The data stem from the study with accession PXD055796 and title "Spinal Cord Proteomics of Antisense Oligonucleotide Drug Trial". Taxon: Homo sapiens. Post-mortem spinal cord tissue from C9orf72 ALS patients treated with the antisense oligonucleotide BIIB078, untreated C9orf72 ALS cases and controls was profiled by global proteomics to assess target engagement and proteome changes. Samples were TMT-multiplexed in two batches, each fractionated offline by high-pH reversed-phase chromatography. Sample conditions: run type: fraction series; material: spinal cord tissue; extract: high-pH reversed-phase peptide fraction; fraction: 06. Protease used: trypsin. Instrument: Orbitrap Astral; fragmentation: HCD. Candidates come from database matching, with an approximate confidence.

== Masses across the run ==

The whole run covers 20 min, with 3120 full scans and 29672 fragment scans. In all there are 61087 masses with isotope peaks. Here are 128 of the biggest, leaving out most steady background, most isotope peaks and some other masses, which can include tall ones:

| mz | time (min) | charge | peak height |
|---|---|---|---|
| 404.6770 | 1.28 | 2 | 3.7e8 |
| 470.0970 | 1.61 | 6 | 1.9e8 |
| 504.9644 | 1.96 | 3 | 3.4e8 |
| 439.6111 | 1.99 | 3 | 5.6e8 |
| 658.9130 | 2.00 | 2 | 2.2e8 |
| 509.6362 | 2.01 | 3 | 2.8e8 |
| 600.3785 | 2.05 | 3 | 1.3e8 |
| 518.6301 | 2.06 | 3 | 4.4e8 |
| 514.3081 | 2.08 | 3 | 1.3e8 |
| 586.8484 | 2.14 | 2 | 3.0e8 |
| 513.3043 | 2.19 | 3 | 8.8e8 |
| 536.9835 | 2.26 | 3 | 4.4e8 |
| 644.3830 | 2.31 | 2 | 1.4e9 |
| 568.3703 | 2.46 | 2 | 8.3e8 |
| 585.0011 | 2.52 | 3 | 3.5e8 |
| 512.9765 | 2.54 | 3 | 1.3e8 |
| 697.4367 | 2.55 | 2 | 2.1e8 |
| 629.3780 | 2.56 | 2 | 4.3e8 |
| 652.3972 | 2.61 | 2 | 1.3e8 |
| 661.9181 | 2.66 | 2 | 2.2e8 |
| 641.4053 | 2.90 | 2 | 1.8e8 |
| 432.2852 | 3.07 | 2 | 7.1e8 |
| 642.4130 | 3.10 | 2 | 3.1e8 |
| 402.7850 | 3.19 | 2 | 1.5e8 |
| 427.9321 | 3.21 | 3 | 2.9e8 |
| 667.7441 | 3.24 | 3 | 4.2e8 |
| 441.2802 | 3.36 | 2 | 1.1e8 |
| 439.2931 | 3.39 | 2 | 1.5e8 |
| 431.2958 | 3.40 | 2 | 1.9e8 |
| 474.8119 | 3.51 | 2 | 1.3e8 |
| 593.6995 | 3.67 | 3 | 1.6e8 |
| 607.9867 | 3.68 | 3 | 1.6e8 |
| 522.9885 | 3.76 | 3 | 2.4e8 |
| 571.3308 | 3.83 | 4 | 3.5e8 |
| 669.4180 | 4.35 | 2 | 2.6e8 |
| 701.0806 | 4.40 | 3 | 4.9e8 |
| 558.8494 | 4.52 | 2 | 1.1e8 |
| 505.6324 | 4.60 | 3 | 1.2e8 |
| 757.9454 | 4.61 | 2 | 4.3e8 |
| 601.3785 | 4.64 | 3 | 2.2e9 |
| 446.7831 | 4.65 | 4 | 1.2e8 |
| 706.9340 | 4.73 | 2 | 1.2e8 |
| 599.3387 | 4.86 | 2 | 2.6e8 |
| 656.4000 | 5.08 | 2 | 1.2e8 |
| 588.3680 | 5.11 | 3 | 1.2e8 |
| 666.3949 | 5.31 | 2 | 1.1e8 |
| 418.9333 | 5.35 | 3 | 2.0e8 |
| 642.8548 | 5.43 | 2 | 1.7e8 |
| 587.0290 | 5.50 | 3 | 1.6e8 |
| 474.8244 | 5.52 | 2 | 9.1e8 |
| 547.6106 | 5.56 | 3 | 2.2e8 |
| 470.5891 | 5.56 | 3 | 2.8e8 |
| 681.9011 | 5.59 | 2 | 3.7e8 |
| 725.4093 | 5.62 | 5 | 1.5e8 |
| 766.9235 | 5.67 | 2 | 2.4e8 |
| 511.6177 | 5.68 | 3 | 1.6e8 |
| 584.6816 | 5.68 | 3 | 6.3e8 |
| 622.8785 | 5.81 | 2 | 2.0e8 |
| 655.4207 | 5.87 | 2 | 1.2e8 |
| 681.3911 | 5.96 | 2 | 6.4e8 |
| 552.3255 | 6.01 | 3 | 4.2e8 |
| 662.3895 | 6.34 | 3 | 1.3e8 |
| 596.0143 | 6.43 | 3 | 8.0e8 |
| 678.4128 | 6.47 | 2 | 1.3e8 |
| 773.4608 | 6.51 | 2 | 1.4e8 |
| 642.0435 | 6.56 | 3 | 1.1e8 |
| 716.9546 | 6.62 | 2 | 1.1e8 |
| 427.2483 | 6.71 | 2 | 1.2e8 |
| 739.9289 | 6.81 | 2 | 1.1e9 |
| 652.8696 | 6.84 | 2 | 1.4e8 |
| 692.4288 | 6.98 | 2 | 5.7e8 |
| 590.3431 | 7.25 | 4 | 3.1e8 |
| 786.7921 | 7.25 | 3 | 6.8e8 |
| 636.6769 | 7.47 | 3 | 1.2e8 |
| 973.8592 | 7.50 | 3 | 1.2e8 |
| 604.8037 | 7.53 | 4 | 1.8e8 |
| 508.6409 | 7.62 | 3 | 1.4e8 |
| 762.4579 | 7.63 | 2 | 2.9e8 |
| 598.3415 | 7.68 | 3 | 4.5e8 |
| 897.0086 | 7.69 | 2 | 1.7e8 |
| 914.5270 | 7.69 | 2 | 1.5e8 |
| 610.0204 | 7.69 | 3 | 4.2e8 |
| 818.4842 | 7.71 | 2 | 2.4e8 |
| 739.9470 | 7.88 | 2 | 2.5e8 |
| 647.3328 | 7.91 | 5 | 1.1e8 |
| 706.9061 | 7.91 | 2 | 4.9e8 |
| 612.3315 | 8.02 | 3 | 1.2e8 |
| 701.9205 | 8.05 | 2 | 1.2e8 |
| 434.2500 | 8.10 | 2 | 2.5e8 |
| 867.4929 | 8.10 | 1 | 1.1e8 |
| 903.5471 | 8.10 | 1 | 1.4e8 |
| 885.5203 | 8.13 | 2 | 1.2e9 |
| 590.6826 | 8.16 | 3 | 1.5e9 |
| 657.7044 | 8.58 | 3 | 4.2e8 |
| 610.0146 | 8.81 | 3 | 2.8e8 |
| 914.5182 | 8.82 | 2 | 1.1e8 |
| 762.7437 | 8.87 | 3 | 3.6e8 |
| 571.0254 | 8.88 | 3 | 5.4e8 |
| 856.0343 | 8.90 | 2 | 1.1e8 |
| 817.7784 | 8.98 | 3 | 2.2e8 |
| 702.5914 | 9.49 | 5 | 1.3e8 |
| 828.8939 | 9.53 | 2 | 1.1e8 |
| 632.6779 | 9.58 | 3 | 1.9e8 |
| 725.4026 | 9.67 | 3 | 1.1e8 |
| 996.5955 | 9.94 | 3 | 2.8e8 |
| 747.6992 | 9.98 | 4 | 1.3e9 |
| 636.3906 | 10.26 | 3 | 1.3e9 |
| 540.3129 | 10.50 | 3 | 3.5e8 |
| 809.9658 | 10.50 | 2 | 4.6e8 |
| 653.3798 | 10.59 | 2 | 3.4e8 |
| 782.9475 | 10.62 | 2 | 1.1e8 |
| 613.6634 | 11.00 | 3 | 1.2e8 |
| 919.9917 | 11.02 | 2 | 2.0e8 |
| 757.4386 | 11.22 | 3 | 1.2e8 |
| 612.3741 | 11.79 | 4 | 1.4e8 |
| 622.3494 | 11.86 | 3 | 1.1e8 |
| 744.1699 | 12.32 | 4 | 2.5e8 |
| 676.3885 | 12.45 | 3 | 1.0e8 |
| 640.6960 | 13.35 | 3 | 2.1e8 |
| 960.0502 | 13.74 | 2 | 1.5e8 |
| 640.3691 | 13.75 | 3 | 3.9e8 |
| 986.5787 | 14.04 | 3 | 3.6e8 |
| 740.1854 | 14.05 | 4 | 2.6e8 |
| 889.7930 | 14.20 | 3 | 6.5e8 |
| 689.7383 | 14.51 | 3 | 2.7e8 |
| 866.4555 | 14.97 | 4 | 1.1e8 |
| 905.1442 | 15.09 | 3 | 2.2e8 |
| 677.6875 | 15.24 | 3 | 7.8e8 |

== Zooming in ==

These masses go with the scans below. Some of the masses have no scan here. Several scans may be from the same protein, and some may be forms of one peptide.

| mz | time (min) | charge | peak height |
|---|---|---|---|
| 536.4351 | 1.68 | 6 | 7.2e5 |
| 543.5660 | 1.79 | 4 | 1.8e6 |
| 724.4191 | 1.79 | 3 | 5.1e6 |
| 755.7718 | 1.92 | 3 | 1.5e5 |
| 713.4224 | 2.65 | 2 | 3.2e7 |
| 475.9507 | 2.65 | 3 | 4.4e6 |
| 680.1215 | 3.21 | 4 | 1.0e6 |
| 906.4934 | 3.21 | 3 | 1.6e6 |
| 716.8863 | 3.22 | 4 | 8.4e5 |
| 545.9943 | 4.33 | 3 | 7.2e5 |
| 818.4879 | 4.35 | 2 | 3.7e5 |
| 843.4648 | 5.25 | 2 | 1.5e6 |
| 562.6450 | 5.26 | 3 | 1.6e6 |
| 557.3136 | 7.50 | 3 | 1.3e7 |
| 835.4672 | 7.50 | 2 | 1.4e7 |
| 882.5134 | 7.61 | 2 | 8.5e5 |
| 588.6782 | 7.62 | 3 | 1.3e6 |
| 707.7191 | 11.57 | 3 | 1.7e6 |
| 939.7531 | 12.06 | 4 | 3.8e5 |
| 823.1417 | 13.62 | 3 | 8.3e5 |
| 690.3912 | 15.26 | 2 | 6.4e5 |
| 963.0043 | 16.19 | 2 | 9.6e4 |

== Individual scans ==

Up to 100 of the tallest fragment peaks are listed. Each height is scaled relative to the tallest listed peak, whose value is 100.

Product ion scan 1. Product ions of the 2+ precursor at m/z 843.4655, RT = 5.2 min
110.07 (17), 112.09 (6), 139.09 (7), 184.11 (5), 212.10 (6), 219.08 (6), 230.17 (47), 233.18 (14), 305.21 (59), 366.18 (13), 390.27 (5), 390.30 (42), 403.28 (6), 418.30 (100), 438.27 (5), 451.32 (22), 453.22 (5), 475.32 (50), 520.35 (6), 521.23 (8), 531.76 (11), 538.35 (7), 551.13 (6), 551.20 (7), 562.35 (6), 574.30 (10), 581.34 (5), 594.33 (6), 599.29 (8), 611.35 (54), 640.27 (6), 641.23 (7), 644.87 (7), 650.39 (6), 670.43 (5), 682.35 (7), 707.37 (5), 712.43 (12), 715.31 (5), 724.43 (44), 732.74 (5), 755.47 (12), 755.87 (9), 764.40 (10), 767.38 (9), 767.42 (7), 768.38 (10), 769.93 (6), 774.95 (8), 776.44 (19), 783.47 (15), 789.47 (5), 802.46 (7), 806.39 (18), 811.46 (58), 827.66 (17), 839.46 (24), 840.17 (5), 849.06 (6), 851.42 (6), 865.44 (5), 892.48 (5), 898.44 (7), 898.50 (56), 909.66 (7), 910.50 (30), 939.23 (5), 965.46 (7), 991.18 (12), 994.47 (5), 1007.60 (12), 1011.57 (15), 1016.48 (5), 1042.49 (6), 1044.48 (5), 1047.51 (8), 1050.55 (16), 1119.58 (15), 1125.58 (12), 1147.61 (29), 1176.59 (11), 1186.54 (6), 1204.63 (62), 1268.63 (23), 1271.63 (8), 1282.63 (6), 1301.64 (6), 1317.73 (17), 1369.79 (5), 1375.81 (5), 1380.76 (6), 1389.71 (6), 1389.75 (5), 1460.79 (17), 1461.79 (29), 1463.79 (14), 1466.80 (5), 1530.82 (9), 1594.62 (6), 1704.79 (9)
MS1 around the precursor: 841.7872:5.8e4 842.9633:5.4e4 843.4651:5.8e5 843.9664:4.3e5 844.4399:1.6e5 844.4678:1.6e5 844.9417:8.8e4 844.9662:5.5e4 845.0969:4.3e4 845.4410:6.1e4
Assignment: [TMTpro]-LGPGM[Oxidation]ADIC[Carbamidomethyl]K[TMTpro] (confidence 0.98)
Peak labels: 212.10: GPG internal, 305.21: tag ion, 390.30: a1, 418.30: b1, 451.32: y1, 475.32: b2, 594.33: y2-NH3, 611.35: y2, 712.43: b5-CH4SO, 724.43: y3, 776.44: b5, 783.47: b6-CH4SO, 811.46: precursor-CH4SO 2+, 839.46: y4, 892.48: y5-H2O, 910.50: y5, 1011.57: b8-CH4SO, 1050.55: y7-CH4SO, 1147.61: y8-CH4SO, 1204.63: y9-CH4SO, 1268.63: y9

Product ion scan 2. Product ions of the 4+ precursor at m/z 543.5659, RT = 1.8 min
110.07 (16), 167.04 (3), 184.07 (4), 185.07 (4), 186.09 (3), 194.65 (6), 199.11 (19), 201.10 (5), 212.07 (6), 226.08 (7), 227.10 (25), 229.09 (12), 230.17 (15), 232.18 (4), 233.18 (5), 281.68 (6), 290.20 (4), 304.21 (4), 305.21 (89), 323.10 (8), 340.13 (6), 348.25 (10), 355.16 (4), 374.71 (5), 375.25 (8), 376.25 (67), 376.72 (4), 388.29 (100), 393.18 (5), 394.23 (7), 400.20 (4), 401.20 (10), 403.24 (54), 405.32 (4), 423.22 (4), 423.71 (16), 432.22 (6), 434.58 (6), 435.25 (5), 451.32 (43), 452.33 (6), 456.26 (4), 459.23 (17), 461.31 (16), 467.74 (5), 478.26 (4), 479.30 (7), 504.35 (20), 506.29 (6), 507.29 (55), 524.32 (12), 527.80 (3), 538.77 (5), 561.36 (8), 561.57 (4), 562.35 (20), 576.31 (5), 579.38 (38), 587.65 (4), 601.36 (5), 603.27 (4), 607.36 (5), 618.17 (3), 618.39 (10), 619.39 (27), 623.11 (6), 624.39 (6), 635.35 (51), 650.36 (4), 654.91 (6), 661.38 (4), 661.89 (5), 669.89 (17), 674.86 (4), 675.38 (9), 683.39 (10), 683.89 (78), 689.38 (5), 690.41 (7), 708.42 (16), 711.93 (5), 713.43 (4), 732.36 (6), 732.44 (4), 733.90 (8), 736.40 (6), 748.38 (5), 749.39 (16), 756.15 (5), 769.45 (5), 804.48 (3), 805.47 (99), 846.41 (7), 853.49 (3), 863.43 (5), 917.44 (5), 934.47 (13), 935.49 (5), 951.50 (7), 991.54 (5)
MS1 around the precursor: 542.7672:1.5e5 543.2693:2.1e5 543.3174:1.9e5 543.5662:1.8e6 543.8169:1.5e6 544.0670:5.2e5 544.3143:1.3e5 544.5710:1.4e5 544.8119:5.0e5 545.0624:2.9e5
Assignment: [TMTpro]-AMQNNAK[TMTpro]PEQK[TMTpro] (confidence 0.99)
Peak labels: 186.09: NA internal, 199.11: PE-CO internal, 201.10: NN-CO internal, 227.10: PE internal, 229.09: NN internal, 281.68: y2-NH3 2+, 290.20: y2 2+, 305.21: tag ion, 348.25: a1, 355.16: PEQ internal, 376.25: b1, 394.23: y4-H2O 2+, 403.24: y4 2+, 451.32: y1, 479.30: a2, 504.35: AK[TMTpro] internal, 507.29: b2, 562.35: y2-NH3, 579.38: y2, 607.36: a3, 618.39: NAK[TMTpro] internal, 619.39: y5 2+, 635.35: b3, 654.91: y6 2+, 675.38: b7-NH3 2+, 683.89: b7 2+, 690.41: y3-H2O, 708.42: y3, 711.93: y7 2+, 732.36: b4-NH3, 732.44: NNAK[TMTpro] internal, 749.39: b4, 805.47: y4, 846.41: b5-NH3, 863.43: b5, 917.44: b6-NH3, 934.47: b6

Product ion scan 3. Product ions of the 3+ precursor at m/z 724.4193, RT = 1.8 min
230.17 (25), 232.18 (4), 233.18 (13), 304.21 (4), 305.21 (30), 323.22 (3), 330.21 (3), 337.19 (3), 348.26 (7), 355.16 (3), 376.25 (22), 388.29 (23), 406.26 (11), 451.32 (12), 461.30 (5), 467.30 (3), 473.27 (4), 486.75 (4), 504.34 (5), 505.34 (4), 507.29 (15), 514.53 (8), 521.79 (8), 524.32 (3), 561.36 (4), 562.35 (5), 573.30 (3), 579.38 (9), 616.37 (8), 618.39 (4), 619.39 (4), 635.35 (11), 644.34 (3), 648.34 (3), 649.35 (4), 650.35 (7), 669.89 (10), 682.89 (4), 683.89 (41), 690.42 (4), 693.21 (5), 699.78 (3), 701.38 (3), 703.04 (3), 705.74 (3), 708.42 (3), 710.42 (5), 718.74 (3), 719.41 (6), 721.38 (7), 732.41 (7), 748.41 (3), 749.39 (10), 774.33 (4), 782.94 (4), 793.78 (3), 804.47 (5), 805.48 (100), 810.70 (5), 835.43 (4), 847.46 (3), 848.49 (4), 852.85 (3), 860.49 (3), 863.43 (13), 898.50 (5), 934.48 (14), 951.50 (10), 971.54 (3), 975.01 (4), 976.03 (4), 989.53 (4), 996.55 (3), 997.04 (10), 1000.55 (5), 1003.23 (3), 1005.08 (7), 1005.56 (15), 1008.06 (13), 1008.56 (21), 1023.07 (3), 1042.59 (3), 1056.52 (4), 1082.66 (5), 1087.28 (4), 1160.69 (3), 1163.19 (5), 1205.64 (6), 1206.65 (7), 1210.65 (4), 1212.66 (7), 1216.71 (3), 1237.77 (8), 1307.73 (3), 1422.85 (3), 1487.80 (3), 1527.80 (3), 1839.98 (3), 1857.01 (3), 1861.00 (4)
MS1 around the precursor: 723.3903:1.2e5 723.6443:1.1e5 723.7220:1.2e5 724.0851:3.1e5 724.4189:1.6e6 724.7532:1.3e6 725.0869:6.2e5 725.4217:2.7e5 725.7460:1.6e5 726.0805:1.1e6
The same neutral mass as scan 2, in a different charge state and at about the same time. Shared peaks include scan 2's b5, b6, b7 2+, y1, y2, y3, y4 and y5 2+.
Assignment: [TMTpro]-AMQNNAK[TMTpro]PEQK[TMTpro] (confidence 0.99)
Peak labels: 305.21: tag ion, 348.26: a1, 355.16: PEQ internal, 376.25: b1, 451.32: y1, 507.29: b2, 561.36: y2-H2O, 562.35: y2-NH3, 579.38: y2, 618.39: NAK[TMTpro] internal, 619.39: y5 2+, 635.35: b3, 683.89: b7 2+, 690.42: y3-H2O, 708.42: y3, 718.74: precursor-NH3 3+, 732.41: b8 2+, 749.39: b4, 805.48: y4, 835.43: a5, 863.43: b5, 898.50: y10 2+, 934.48: b6, 1237.77: y5, 1422.85: y7

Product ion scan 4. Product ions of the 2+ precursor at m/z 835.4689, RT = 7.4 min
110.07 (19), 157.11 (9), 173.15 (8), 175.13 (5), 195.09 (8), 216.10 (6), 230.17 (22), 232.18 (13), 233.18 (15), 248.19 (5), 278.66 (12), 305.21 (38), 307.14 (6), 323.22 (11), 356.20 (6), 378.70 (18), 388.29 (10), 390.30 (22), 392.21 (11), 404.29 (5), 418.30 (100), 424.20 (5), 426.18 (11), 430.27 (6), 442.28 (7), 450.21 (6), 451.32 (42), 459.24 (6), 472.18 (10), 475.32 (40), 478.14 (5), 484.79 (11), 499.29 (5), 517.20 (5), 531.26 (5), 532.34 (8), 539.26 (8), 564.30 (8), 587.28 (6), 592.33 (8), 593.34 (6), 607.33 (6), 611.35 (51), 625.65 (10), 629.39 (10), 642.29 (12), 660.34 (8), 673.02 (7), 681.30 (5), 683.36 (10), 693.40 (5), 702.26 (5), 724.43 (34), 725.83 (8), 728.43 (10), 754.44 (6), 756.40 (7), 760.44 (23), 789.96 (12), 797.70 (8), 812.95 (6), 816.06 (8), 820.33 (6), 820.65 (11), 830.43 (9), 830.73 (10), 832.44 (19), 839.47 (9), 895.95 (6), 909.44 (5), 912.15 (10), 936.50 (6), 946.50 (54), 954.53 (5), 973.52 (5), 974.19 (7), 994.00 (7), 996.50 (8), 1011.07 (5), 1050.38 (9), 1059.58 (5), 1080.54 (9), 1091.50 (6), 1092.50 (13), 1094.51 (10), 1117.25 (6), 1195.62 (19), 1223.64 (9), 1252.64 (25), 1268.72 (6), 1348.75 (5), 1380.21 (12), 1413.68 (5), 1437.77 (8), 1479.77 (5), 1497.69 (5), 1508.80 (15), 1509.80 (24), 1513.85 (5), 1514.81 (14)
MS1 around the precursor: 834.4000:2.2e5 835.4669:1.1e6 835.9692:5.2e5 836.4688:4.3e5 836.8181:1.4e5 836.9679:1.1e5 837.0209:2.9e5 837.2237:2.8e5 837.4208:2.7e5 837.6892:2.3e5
Relative to scan 1, the neutral mass is about 15.99 Da lighter. Shared peaks include scan 1's b1, b2, y1, y2, y3 and y4. Shifted by that mass: scan 1's b5 to 760.44, y9 to 1252.64.
Assignment: [TMTpro]-LGPGMADIC[Carbamidomethyl]K[TMTpro] (confidence 0.99)
Peak labels: 305.21: tag ion, 390.30: a1, 418.30: b1, 451.32: y1, 472.18: PGMAD internal, 475.32: b2, 611.35: y2, 629.39: b4, 724.43: y3, 760.44: b5, 839.47: y4, 946.50: b7, 1059.58: b8, 1080.54: y7-H2O, 1195.62: y8, 1252.64: y9

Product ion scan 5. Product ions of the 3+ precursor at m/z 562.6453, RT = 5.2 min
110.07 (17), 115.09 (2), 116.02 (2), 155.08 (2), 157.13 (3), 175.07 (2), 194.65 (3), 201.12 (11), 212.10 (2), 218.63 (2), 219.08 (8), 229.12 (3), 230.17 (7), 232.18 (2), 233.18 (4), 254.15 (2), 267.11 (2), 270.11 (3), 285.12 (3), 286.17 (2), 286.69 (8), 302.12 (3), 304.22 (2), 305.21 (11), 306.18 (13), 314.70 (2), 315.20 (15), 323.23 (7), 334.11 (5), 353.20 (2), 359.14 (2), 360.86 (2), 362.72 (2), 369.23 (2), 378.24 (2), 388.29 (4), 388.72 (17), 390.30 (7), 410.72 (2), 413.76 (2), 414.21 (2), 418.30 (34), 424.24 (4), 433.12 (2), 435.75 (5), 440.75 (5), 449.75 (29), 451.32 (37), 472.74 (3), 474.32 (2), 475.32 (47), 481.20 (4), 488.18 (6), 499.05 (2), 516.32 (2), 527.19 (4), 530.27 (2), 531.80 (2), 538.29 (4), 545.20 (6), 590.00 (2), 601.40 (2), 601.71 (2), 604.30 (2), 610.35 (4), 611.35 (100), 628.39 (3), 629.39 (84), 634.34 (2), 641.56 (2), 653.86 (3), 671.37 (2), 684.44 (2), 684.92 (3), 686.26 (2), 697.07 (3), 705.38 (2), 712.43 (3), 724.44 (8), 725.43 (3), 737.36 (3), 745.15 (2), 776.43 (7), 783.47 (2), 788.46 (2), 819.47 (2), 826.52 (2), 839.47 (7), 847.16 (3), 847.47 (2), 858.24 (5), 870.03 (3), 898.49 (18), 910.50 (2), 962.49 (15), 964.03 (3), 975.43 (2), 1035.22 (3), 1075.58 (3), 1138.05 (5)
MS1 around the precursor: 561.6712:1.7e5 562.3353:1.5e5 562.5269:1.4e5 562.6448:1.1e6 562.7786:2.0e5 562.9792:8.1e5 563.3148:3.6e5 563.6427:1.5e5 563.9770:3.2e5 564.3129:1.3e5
Same neutral mass as scan 1, at another charge and at about the same time. The peaks in common include scan 1's b1, b2, b5, y1, y2, y3, y4 and y5.
Assignment: [TMTpro]-LGPGM[Oxidation]ADIC[Carbamidomethyl]K[TMTpro] (confidence 0.99)
Peak labels: 155.08: GP internal, 201.12: DI-CO internal, 212.10: GPG internal, 219.08: M[Oxidation]A internal, 229.12: DI internal, 302.12: PGM[Oxidation] internal, 305.21: tag ion, 306.18: y2 2+, 334.11: M[Oxidation]AD internal, 359.14: GPGM[Oxidation] internal, 362.72: y3 2+, 390.30: a1, 418.30: b1, 451.32: y1, 475.32: b2, 488.18: PGM[Oxidation]AD internal, 601.40: a4, 611.35: y2, 629.39: b4, 712.43: b5-CH4SO, 724.44: y3, 776.43: b5, 819.47: a6, 839.47: y4, 847.47: b6, 898.49: b7-CH4SO, 910.50: y5, 962.49: b7, 1075.58: b8

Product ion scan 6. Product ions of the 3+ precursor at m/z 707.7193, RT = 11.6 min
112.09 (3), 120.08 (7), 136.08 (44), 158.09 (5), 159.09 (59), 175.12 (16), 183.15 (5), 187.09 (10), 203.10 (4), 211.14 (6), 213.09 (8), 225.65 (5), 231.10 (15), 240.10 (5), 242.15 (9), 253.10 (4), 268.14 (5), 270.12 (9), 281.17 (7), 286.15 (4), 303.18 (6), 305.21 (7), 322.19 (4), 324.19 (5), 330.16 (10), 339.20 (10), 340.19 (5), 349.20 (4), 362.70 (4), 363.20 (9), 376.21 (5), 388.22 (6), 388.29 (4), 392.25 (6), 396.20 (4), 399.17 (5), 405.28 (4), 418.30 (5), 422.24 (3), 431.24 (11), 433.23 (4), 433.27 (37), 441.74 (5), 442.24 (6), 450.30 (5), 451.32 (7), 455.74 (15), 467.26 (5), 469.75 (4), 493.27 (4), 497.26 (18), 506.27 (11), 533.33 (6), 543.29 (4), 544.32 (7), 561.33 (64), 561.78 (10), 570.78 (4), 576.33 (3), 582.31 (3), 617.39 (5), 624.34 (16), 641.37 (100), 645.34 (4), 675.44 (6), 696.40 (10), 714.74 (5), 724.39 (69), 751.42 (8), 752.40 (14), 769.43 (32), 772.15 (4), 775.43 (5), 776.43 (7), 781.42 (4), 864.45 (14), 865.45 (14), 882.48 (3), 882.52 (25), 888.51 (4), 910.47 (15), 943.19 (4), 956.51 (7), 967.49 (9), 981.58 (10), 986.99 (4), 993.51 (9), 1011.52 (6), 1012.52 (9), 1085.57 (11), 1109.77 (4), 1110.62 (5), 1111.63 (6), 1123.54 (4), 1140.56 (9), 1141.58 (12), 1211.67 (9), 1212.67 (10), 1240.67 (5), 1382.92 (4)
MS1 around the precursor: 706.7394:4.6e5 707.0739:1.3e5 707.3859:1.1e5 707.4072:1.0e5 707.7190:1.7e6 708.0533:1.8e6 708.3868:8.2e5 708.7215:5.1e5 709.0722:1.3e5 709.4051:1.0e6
Assignment: [TMTpro]-QQYWTEVLQPLQQR (confidence 0.99)
Peak labels: 112.09: Imm-R-NH3, 136.08: Imm-Y, 158.09: y1-NH3, 159.09: Imm-W, 175.12: y1, 183.15: PL-CO internal, 203.10: TE-CO internal, 211.14: PL internal, 213.09: TE-H2O internal, 231.10: TE internal, 242.15: LQ internal, 286.15: y2-NH3, 303.18: y2, 305.21: tag ion, 330.16: TEV internal, 339.20: LQP internal, 405.28: a1, 431.24: y3, 433.27: b1, 467.26: QPLQ internal, 533.33: a2, 544.32: y4, 561.33: b2, 624.34: y5-NH3, 641.37: y5, 696.40: a3, 724.39: b3, 752.40: y6-NH3, 769.43: y6, 882.48: a4, 882.52: y7, 910.47: b4, 981.58: y8, 993.51: b5-H2O, 1011.52: b5, 1110.62: y9, 1111.63: y9 M+1, 1123.54: b6-NH3, 1140.56: b6, 1141.58: b6 M+1, 1211.67: y10, 1212.67: y10 M+1

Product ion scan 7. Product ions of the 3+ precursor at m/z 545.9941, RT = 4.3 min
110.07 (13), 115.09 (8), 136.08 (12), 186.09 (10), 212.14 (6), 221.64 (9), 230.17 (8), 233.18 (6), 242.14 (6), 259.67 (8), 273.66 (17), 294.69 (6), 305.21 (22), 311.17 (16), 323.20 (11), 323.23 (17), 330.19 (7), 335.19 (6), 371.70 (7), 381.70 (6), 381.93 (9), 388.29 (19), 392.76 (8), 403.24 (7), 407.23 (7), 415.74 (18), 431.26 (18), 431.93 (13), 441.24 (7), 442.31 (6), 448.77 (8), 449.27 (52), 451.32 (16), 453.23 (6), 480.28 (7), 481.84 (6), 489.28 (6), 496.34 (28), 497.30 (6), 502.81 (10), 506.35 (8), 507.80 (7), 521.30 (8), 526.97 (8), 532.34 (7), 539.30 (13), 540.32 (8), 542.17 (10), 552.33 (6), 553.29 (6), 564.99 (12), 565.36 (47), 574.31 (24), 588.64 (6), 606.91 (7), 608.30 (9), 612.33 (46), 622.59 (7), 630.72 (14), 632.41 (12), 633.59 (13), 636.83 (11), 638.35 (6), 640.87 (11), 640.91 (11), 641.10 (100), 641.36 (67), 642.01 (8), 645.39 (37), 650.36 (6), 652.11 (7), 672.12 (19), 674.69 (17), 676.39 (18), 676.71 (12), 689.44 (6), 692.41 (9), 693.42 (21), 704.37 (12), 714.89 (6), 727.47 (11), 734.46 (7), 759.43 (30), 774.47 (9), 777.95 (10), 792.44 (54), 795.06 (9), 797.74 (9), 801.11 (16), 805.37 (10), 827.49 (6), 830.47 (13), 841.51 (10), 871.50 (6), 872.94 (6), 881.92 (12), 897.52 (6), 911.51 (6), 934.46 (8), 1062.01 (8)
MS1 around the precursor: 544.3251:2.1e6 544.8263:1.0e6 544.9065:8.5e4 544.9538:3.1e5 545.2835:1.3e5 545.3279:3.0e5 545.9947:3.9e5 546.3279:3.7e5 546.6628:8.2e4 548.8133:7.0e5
Assignment: [TMTpro]-GSPVNALQNK[TMTpro] (confidence 0.99)
Peak labels: 305.21: tag ion, 431.26: b2-H2O, 449.27: b2, 451.32: y1, 540.32: precursor-NH3 3+, 565.36: y2, 645.39: b4, 676.39: y3-NH3, 693.42: y3, 759.43: b5, 830.47: b6

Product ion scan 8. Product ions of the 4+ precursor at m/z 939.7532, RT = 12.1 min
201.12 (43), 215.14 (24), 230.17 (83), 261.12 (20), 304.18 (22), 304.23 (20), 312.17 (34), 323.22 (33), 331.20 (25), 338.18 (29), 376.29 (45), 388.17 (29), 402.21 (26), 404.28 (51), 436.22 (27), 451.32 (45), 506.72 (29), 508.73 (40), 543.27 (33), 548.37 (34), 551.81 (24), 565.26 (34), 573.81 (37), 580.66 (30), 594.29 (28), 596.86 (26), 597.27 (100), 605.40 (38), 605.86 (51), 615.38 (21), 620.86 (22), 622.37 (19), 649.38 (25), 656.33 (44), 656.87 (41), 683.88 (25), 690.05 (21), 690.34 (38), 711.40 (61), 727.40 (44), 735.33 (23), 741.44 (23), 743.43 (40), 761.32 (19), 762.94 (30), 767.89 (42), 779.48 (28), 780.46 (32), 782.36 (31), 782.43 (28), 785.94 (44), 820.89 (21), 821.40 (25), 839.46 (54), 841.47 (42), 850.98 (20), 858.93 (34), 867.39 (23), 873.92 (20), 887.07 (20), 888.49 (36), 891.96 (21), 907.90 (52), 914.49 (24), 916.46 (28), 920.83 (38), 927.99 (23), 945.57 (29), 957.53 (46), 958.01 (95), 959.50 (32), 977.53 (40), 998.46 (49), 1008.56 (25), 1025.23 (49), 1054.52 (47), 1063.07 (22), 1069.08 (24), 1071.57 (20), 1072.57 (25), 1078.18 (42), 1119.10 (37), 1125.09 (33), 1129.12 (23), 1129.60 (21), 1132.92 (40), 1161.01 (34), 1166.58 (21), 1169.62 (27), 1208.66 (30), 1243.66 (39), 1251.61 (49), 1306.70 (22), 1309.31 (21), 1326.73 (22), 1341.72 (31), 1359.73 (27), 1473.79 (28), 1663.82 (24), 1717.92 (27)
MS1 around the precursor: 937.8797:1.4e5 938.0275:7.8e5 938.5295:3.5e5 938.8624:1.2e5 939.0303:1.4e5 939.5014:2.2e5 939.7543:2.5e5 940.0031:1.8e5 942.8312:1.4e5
Assignment: [TMTpro]-AK[TMTpro]C[Carbamidomethyl]ELSSSVQTDINLPYLTMDSSGPK[TMTpro] via the M+2 peak (confidence 0.90)
Peak labels: 451.32: y1, 548.37: y2, 596.86: b5-H2O 2+, 605.40: y3, 605.86: b5 2+, 649.38: b6 2+, 683.88: b7-H2O 2+, 727.40: b8-H2O 2+, 785.94: b9 2+, 841.47: b10-NH3 2+, 958.01: b12 2+, 1063.07: b14-NH3 2+, 1071.57: b14 2+, 1119.10: b15-H2O 2+

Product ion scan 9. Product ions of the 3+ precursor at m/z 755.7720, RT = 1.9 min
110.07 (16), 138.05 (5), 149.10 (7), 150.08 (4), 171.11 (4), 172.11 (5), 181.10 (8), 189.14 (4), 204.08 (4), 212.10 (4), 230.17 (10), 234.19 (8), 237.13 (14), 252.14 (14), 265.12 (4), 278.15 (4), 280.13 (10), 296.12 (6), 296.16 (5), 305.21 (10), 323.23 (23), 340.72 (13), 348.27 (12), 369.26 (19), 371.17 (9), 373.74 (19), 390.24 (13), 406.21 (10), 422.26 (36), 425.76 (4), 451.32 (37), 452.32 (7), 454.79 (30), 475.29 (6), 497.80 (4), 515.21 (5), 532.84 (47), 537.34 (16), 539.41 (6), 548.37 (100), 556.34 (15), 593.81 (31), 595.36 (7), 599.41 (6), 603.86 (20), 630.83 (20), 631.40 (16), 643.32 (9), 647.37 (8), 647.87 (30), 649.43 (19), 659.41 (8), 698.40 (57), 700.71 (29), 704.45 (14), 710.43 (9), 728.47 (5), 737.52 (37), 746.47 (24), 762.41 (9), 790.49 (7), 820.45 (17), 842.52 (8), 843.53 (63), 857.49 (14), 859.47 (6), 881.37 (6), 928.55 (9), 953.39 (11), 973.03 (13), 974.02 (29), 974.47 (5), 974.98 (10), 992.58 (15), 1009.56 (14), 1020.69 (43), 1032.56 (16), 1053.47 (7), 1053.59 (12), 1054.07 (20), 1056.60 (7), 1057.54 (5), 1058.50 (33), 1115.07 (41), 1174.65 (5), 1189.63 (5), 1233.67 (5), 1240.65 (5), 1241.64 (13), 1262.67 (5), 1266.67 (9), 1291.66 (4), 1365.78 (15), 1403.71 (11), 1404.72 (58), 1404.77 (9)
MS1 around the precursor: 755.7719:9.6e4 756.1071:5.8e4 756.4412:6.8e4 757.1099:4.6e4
Assignment: [TMTpro]-K[TMTpro]GNSPNSEPPTPK[TMTpro] (confidence 0.99)
Peak labels: 278.15: PPT-H2O internal, 296.16: PPT internal, 305.21: tag ion, 369.26: b1 2+, 373.74: y4 2+, 422.26: y5 2+, 451.32: y1, 454.79: b3 2+, 548.37: y2, 603.86: b6 2+, 631.40: y3-H2O, 647.37: b7 2+, 649.43: y3, 728.47: y4-H2O, 737.52: b1, 746.47: y4, 843.53: y5, 859.47: b11 2+, 1404.77: b8-H2O

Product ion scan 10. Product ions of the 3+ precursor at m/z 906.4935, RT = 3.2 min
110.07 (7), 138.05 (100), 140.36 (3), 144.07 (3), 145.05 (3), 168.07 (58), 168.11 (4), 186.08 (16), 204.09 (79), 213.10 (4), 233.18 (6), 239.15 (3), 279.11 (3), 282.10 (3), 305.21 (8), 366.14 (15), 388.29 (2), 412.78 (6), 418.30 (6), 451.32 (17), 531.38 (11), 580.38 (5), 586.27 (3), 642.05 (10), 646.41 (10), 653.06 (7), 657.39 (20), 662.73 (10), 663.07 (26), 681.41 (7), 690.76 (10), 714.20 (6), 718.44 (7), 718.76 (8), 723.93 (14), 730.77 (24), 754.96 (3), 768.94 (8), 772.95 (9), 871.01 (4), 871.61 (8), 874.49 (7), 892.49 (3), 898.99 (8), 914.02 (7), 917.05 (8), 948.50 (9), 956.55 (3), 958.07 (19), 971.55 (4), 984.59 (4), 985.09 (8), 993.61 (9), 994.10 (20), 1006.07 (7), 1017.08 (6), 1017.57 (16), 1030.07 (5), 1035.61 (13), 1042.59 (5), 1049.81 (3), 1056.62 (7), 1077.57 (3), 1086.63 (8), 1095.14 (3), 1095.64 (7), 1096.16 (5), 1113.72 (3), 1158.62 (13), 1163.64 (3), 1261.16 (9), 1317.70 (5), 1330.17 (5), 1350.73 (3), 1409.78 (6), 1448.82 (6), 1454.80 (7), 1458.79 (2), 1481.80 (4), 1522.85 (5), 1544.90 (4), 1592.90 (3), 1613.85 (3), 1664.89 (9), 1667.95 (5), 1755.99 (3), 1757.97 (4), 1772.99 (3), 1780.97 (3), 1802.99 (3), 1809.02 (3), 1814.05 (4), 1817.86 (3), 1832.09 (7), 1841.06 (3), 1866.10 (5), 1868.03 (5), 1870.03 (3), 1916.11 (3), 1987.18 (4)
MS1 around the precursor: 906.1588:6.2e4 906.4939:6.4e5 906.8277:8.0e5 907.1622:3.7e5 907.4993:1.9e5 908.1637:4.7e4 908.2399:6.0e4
Assignment: [TMTpro]-LIDNN[Glycan:HexNAc2Hex2]K[TMTpro]TEK[TMTpro] (confidence 0.90)
Peak labels: 138.05: oxonium HexNAc fragment, 144.07: oxonium HexNAc fragment, 168.07: oxonium HexNAc-2H2O, 186.08: oxonium HexNAc-H2O, 204.09: oxonium HexNAc, 305.21: tag ion, 366.14: oxonium HexHexNAc, 418.30: b1, 451.32: y1, 531.38: b2, 646.41: b3, 663.07: Y0 3+, 681.41: y3, 730.77: Y1 3+, 768.94: b8 2+, 874.49: b5, 994.10: Y0 2+, 1095.64: Y1 2+, 1113.72: y4, 1987.18: Y0

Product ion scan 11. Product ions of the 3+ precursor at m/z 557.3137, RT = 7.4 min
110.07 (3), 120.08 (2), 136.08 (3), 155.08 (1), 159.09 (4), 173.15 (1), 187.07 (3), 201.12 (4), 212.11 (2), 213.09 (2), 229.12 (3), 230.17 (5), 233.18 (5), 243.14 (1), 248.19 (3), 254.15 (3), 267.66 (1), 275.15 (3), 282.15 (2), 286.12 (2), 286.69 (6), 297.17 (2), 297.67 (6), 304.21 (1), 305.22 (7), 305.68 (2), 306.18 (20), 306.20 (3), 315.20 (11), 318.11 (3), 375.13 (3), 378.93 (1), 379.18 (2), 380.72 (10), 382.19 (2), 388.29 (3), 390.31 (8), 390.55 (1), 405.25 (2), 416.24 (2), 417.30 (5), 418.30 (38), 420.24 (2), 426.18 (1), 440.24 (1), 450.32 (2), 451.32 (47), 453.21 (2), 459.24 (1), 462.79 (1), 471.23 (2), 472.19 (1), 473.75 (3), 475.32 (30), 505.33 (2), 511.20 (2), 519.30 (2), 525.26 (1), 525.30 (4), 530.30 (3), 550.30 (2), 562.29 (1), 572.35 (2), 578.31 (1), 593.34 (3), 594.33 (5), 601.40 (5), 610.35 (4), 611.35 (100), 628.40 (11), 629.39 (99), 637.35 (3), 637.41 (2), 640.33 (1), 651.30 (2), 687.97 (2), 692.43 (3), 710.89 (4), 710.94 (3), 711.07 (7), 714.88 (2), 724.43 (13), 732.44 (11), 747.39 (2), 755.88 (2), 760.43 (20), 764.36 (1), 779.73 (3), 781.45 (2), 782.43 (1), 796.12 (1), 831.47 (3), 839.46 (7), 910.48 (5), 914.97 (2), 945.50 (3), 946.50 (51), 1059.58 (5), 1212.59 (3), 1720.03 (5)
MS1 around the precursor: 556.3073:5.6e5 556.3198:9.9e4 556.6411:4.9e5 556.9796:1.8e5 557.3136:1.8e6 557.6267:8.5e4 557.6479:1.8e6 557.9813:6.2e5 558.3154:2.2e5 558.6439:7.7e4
Same neutral mass as scan 4, in a different charge state and at about the same time. Shared peaks include scan 4's b4, b5, b7, b8, y1, y2, y3 and y4.
Assignment: [TMTpro]-LGPGMADIC[Carbamidomethyl]K[TMTpro] (confidence 0.99)
Peak labels: 155.08: GP internal, 187.07: AD internal, 201.12: DI-CO internal, 229.12: DI internal, 286.12: PGM internal, 297.67: y2-NH3 2+, 305.22: tag ion, 306.18: y2 2+, 318.11: MAD internal, 375.13: GMAD internal, 418.30: b1, 420.24: y4 2+, 451.32: y1, 472.19: PGMAD internal, 475.32: b2, 594.33: y2-NH3, 601.40: a4, 611.35: y2, 629.39: b4, 724.43: y3, 732.44: a5, 760.43: b5, 831.47: b6, 839.46: y4, 946.50: b7, 1059.58: b8

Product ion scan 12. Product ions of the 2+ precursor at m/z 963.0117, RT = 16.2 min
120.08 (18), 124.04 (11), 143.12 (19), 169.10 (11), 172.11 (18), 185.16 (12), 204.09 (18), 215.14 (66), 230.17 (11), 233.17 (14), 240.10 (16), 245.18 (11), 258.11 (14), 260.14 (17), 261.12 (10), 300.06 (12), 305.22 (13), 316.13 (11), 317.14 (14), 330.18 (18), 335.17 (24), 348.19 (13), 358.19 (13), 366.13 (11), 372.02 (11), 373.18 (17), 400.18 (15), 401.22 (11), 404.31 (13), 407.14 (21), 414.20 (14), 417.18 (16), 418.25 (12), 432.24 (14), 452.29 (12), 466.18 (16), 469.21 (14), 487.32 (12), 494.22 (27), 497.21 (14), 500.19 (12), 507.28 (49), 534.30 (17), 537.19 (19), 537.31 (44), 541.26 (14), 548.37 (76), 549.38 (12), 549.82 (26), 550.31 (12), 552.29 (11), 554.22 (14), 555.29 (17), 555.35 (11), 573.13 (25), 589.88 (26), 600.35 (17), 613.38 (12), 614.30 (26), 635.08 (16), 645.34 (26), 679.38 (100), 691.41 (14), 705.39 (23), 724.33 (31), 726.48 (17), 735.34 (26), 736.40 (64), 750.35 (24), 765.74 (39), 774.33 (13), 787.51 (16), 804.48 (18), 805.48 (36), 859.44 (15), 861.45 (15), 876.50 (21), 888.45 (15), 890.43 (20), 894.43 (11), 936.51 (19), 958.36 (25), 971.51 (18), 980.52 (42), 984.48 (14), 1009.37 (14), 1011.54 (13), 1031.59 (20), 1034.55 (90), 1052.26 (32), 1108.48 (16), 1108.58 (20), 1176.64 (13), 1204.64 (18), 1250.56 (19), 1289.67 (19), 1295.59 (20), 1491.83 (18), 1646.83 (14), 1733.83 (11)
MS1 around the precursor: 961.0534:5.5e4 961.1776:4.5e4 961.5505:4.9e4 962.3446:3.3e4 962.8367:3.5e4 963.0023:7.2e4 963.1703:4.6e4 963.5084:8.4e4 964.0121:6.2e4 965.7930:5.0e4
Assignment: [TMTpro]-GSMVGPFQEAAFALPV (confidence 0.45); or none of these (confidence 0.55)
Peak labels: 120.08: Imm-F, 215.14: y2, 305.22: tag ion, 679.38: b4, 736.40: b5, 980.52: b7, 1108.58: b8

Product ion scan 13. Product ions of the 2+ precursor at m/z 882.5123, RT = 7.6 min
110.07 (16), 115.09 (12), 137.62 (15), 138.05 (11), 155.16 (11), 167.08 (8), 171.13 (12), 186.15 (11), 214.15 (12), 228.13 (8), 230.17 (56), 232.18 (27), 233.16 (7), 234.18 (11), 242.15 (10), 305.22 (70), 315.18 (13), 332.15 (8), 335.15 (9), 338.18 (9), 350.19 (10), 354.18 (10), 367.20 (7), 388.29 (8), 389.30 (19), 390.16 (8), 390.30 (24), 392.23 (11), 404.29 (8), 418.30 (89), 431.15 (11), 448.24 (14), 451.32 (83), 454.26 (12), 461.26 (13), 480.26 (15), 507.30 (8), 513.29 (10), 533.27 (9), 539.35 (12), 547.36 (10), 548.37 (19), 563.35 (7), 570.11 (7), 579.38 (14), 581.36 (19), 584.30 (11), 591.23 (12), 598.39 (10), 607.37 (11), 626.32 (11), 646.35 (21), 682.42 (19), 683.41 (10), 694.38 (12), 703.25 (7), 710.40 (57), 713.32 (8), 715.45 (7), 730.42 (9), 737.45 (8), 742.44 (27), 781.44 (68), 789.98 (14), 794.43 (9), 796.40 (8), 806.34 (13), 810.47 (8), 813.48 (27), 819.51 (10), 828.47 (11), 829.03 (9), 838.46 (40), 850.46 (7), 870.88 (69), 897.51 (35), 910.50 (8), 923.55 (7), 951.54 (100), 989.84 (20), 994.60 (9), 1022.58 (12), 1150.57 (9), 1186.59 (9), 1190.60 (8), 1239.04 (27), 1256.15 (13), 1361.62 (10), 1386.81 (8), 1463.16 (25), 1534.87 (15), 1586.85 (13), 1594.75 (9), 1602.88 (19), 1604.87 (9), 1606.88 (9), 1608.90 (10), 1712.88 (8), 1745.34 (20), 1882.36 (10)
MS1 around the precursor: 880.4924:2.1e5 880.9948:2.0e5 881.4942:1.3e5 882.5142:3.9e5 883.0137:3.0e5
Assignment: [TMTpro]-LYEAGLAYQK[TMTpro] (confidence 0.99)
Peak labels: 242.15: AGL internal, 305.22: tag ion, 390.30: a1, 418.30: b1, 451.32: y1, 563.35: b2-H2O, 579.38: y2, 581.36: b2, 710.40: b3, 742.44: y3, 781.44: b4, 810.47: a5, 813.48: y4, 838.46: b5, 923.55: a6, 951.54: b6, 1022.58: b7

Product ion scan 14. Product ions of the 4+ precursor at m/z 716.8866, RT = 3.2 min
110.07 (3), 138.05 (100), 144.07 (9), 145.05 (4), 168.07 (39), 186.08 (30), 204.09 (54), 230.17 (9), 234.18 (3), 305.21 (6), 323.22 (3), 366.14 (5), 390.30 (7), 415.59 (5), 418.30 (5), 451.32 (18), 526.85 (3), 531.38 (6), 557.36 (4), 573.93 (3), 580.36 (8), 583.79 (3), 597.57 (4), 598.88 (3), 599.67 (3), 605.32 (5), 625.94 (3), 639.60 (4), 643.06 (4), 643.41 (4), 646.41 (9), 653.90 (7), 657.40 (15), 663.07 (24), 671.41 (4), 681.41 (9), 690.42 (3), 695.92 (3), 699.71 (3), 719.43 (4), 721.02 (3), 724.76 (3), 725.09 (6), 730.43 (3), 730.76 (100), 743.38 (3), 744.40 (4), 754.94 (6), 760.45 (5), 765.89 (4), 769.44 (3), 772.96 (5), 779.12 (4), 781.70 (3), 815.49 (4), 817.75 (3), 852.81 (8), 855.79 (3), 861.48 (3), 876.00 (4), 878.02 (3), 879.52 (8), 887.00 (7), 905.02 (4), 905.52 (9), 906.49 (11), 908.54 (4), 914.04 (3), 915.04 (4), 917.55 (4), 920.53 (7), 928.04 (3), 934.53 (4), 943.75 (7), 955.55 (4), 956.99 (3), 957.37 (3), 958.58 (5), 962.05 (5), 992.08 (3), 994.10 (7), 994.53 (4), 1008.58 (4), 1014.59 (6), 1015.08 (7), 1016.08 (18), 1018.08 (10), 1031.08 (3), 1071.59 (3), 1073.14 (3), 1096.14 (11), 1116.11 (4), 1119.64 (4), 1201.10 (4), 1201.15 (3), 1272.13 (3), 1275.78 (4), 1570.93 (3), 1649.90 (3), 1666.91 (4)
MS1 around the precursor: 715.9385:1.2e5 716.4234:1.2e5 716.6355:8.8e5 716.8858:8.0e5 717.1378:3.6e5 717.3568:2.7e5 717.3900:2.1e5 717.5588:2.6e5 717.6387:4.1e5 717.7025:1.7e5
Assignment: [TMTpro]-LIDNNK[TMTpro]TEK[TMTpro], glycosylated (about 876 Da of glycan, composition uncertain), taking the precursor as the M+1 isotope peak (confidence 0.90)
Peak labels: 138.05: oxonium HexNAc fragment, 144.07: oxonium HexNAc fragment, 168.07: oxonium HexNAc-2H2O, 186.08: oxonium HexNAc-H2O, 204.09: oxonium HexNAc, 305.21: tag ion, 366.14: oxonium HexHexNAc, 390.30: a1, 418.30: b1, 451.32: y1, 531.38: b2, 557.36: y4 2+, 580.36: y2, 639.60: Y3 4+, 646.41: b3, 653.90: b6 2+, 663.07: Y0 3+, 681.41: y3, 695.92: b7-NH3 2+, 730.76: Y1 3+, 760.45: b4, 906.49: Y4 3+, 994.10: Y0 2+

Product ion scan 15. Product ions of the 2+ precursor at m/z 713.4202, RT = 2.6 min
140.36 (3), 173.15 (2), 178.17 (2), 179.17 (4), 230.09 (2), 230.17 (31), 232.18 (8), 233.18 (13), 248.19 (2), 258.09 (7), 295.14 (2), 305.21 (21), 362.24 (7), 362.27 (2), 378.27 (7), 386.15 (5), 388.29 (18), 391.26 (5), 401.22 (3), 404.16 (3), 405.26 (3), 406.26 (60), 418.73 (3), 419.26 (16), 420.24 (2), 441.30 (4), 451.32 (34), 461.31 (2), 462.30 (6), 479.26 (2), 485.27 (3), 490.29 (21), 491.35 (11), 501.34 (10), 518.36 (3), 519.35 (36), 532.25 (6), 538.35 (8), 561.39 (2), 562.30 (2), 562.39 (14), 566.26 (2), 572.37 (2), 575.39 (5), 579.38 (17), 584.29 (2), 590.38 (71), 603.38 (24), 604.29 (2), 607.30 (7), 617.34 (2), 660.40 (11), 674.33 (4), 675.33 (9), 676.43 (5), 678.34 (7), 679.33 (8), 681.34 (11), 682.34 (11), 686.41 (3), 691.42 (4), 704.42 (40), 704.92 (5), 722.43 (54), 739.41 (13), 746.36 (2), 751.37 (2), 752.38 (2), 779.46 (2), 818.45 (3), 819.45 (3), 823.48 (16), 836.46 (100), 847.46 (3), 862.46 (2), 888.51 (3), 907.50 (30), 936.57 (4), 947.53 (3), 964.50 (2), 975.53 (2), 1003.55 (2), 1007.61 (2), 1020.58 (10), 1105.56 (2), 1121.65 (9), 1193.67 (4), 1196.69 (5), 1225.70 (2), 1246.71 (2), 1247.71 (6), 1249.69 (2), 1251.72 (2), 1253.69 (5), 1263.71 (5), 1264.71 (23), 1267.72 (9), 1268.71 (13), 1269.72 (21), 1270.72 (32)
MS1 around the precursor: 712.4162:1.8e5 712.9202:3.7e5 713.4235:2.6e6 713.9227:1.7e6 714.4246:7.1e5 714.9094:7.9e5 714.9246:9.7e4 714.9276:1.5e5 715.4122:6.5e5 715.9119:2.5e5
Assignment: [TMTpro]-TIAPC[Carbamidomethyl]QK[TMTpro] (confidence 0.99)
Peak labels: 230.09: PC[Carbamidomethyl]-CO internal, 258.09: PC[Carbamidomethyl] internal, 305.21: tag ion, 378.27: a1, 386.15: PC[Carbamidomethyl]Q internal, 406.26: b1, 418.73: y4 2+, 451.32: y1, 491.35: a2, 501.34: b2-H2O, 519.35: b2, 562.39: a3, 572.37: b3-H2O, 579.38: y2, 590.38: b3, 704.42: precursor-H2O 2+, 704.92: precursor-NH3 2+, 739.41: y3, 818.45: y4-H2O, 836.46: y4, 847.46: b5, 907.50: y5, 947.53: a6, 975.53: b6, 1003.55: y6-NH3, 1020.58: y6

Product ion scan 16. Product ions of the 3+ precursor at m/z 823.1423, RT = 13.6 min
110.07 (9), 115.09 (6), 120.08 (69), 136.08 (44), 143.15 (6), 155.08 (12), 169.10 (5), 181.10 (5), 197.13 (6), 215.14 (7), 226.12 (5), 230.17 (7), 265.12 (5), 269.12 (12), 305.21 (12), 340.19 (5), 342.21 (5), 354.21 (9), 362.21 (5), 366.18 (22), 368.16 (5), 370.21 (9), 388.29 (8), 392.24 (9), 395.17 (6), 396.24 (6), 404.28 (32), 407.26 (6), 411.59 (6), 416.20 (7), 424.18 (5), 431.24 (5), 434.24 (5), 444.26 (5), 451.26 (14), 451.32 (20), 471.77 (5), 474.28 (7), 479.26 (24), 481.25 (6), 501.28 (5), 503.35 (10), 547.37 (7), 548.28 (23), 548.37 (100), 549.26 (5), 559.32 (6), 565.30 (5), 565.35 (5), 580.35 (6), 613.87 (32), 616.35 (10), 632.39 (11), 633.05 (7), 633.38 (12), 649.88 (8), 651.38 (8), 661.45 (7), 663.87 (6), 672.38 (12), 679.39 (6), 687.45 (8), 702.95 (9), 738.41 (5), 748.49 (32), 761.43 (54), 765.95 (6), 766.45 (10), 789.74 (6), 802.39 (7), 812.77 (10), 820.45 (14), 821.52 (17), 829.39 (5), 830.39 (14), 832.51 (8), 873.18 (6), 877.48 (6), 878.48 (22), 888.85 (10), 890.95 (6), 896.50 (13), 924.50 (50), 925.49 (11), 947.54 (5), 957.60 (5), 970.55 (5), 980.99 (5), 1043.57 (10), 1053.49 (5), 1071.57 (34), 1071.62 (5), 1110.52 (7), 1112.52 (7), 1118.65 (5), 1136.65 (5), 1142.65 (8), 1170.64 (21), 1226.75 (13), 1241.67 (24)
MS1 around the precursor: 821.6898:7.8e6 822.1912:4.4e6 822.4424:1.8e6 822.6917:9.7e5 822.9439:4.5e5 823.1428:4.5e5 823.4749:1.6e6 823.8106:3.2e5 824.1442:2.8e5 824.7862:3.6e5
Assignment: [TMTpro]-VVEEYFVAPPGNISLPK[TMTpro] (confidence 0.99)
Peak labels: 120.08: Imm-F, 136.08: Imm-Y, 155.08: PG internal, 169.10: AP internal, 269.12: PGN internal, 305.21: tag ion, 366.18: PPGN internal, 404.28: b1, 451.32: y1, 479.26: PPGNI internal, 481.25: YFVA internal, 503.35: b2, 548.37: y2, 565.35: y8 2+, 613.87: y9 2+, 632.39: b3, 661.45: y3, 748.49: y4, 761.43: b4, 896.50: a5, 924.50: b5, 957.60: y6-H2O, 1043.57: a6, 1071.57: b6, 1142.65: a7, 1170.64: b7, 1226.75: y9, 1241.67: b8

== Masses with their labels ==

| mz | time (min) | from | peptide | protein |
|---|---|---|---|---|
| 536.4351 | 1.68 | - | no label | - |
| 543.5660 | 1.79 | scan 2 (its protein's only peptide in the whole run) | [TMTpro]-AMQNNAK[TMTpro]PEQK[TMTpro] | ADRM1 (rests on one peptide) |
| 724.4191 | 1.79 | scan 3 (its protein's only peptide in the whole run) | [TMTpro]-AMQNNAK[TMTpro]PEQK[TMTpro] | ADRM1 (rests on one peptide) |
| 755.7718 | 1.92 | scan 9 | [TMTpro]-K[TMTpro]GNSPNSEPPTPK[TMTpro] | PRRC2A |
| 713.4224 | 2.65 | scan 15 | [TMTpro]-TIAPC[Carbamidomethyl]QK[TMTpro] | HSPA9 |
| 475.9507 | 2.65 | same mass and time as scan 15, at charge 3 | [TMTpro]-TIAPC[Carbamidomethyl]QK[TMTpro] | HSPA9 |
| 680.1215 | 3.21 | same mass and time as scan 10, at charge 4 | [TMTpro]-LIDNN[Glycan:HexNAc2Hex2]K[TMTpro]TEK[TMTpro] | PSAP |
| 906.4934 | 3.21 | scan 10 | [TMTpro]-LIDNN[Glycan:HexNAc2Hex2]K[TMTpro]TEK[TMTpro] | PSAP |
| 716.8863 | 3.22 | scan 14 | [TMTpro]-LIDNNK[TMTpro]TEK[TMTpro] carrying about 876 Da of N-glycan of unsettled composition, taking the precursor as the M+1 isotope peak | PSAP |
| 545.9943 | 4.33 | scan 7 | [TMTpro]-GSPVNALQNK[TMTpro] | THOC2 |
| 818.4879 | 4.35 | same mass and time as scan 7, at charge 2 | [TMTpro]-GSPVNALQNK[TMTpro] | THOC2 |
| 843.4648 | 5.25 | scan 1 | [TMTpro]-LGPGM[Oxidation]ADIC[Carbamidomethyl]K[TMTpro] | PSAP |
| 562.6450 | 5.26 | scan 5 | [TMTpro]-LGPGM[Oxidation]ADIC[Carbamidomethyl]K[TMTpro] | PSAP |
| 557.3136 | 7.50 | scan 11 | [TMTpro]-LGPGMADIC[Carbamidomethyl]K[TMTpro] | PSAP |
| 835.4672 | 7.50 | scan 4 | [TMTpro]-LGPGMADIC[Carbamidomethyl]K[TMTpro] | PSAP |
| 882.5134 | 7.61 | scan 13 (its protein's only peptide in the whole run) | [TMTpro]-LYEAGLAYQK[TMTpro] | LARS2 (rests on one peptide) |
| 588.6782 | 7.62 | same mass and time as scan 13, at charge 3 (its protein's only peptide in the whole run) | [TMTpro]-LYEAGLAYQK[TMTpro] | LARS2 (rests on one peptide) |
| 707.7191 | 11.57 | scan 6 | [TMTpro]-QQYWTEVLQPLQQR | XPO4 |
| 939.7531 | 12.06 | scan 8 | [TMTpro]-AK[TMTpro]C[Carbamidomethyl]ELSSSVQTDINLPYLTMDSSGPK[TMTpro] via the M+2 peak | HSPA9 |
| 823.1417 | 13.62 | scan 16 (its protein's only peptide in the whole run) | [TMTpro]-VVEEYFVAPPGNISLPK[TMTpro] | GATC (rests on one peptide) |
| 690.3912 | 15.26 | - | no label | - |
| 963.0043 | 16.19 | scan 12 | [TMTpro]-GSMVGPFQEAAFALPV (only a guess) | PIN4, if the peptide is right |

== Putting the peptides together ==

- Scans 1, 4, 5, 10, 11 and 14: 2 peptides of Prosaposin (PSAP, P07602). These scans cover residues 233-242 and 328-336 of its 524 residues.
- Scans 8 and 15: 2 peptides of Stress-70 protein, mitochondrial (HSPA9, P38646). These scans cover residues 315-340 and 362-368 of its 679 residues.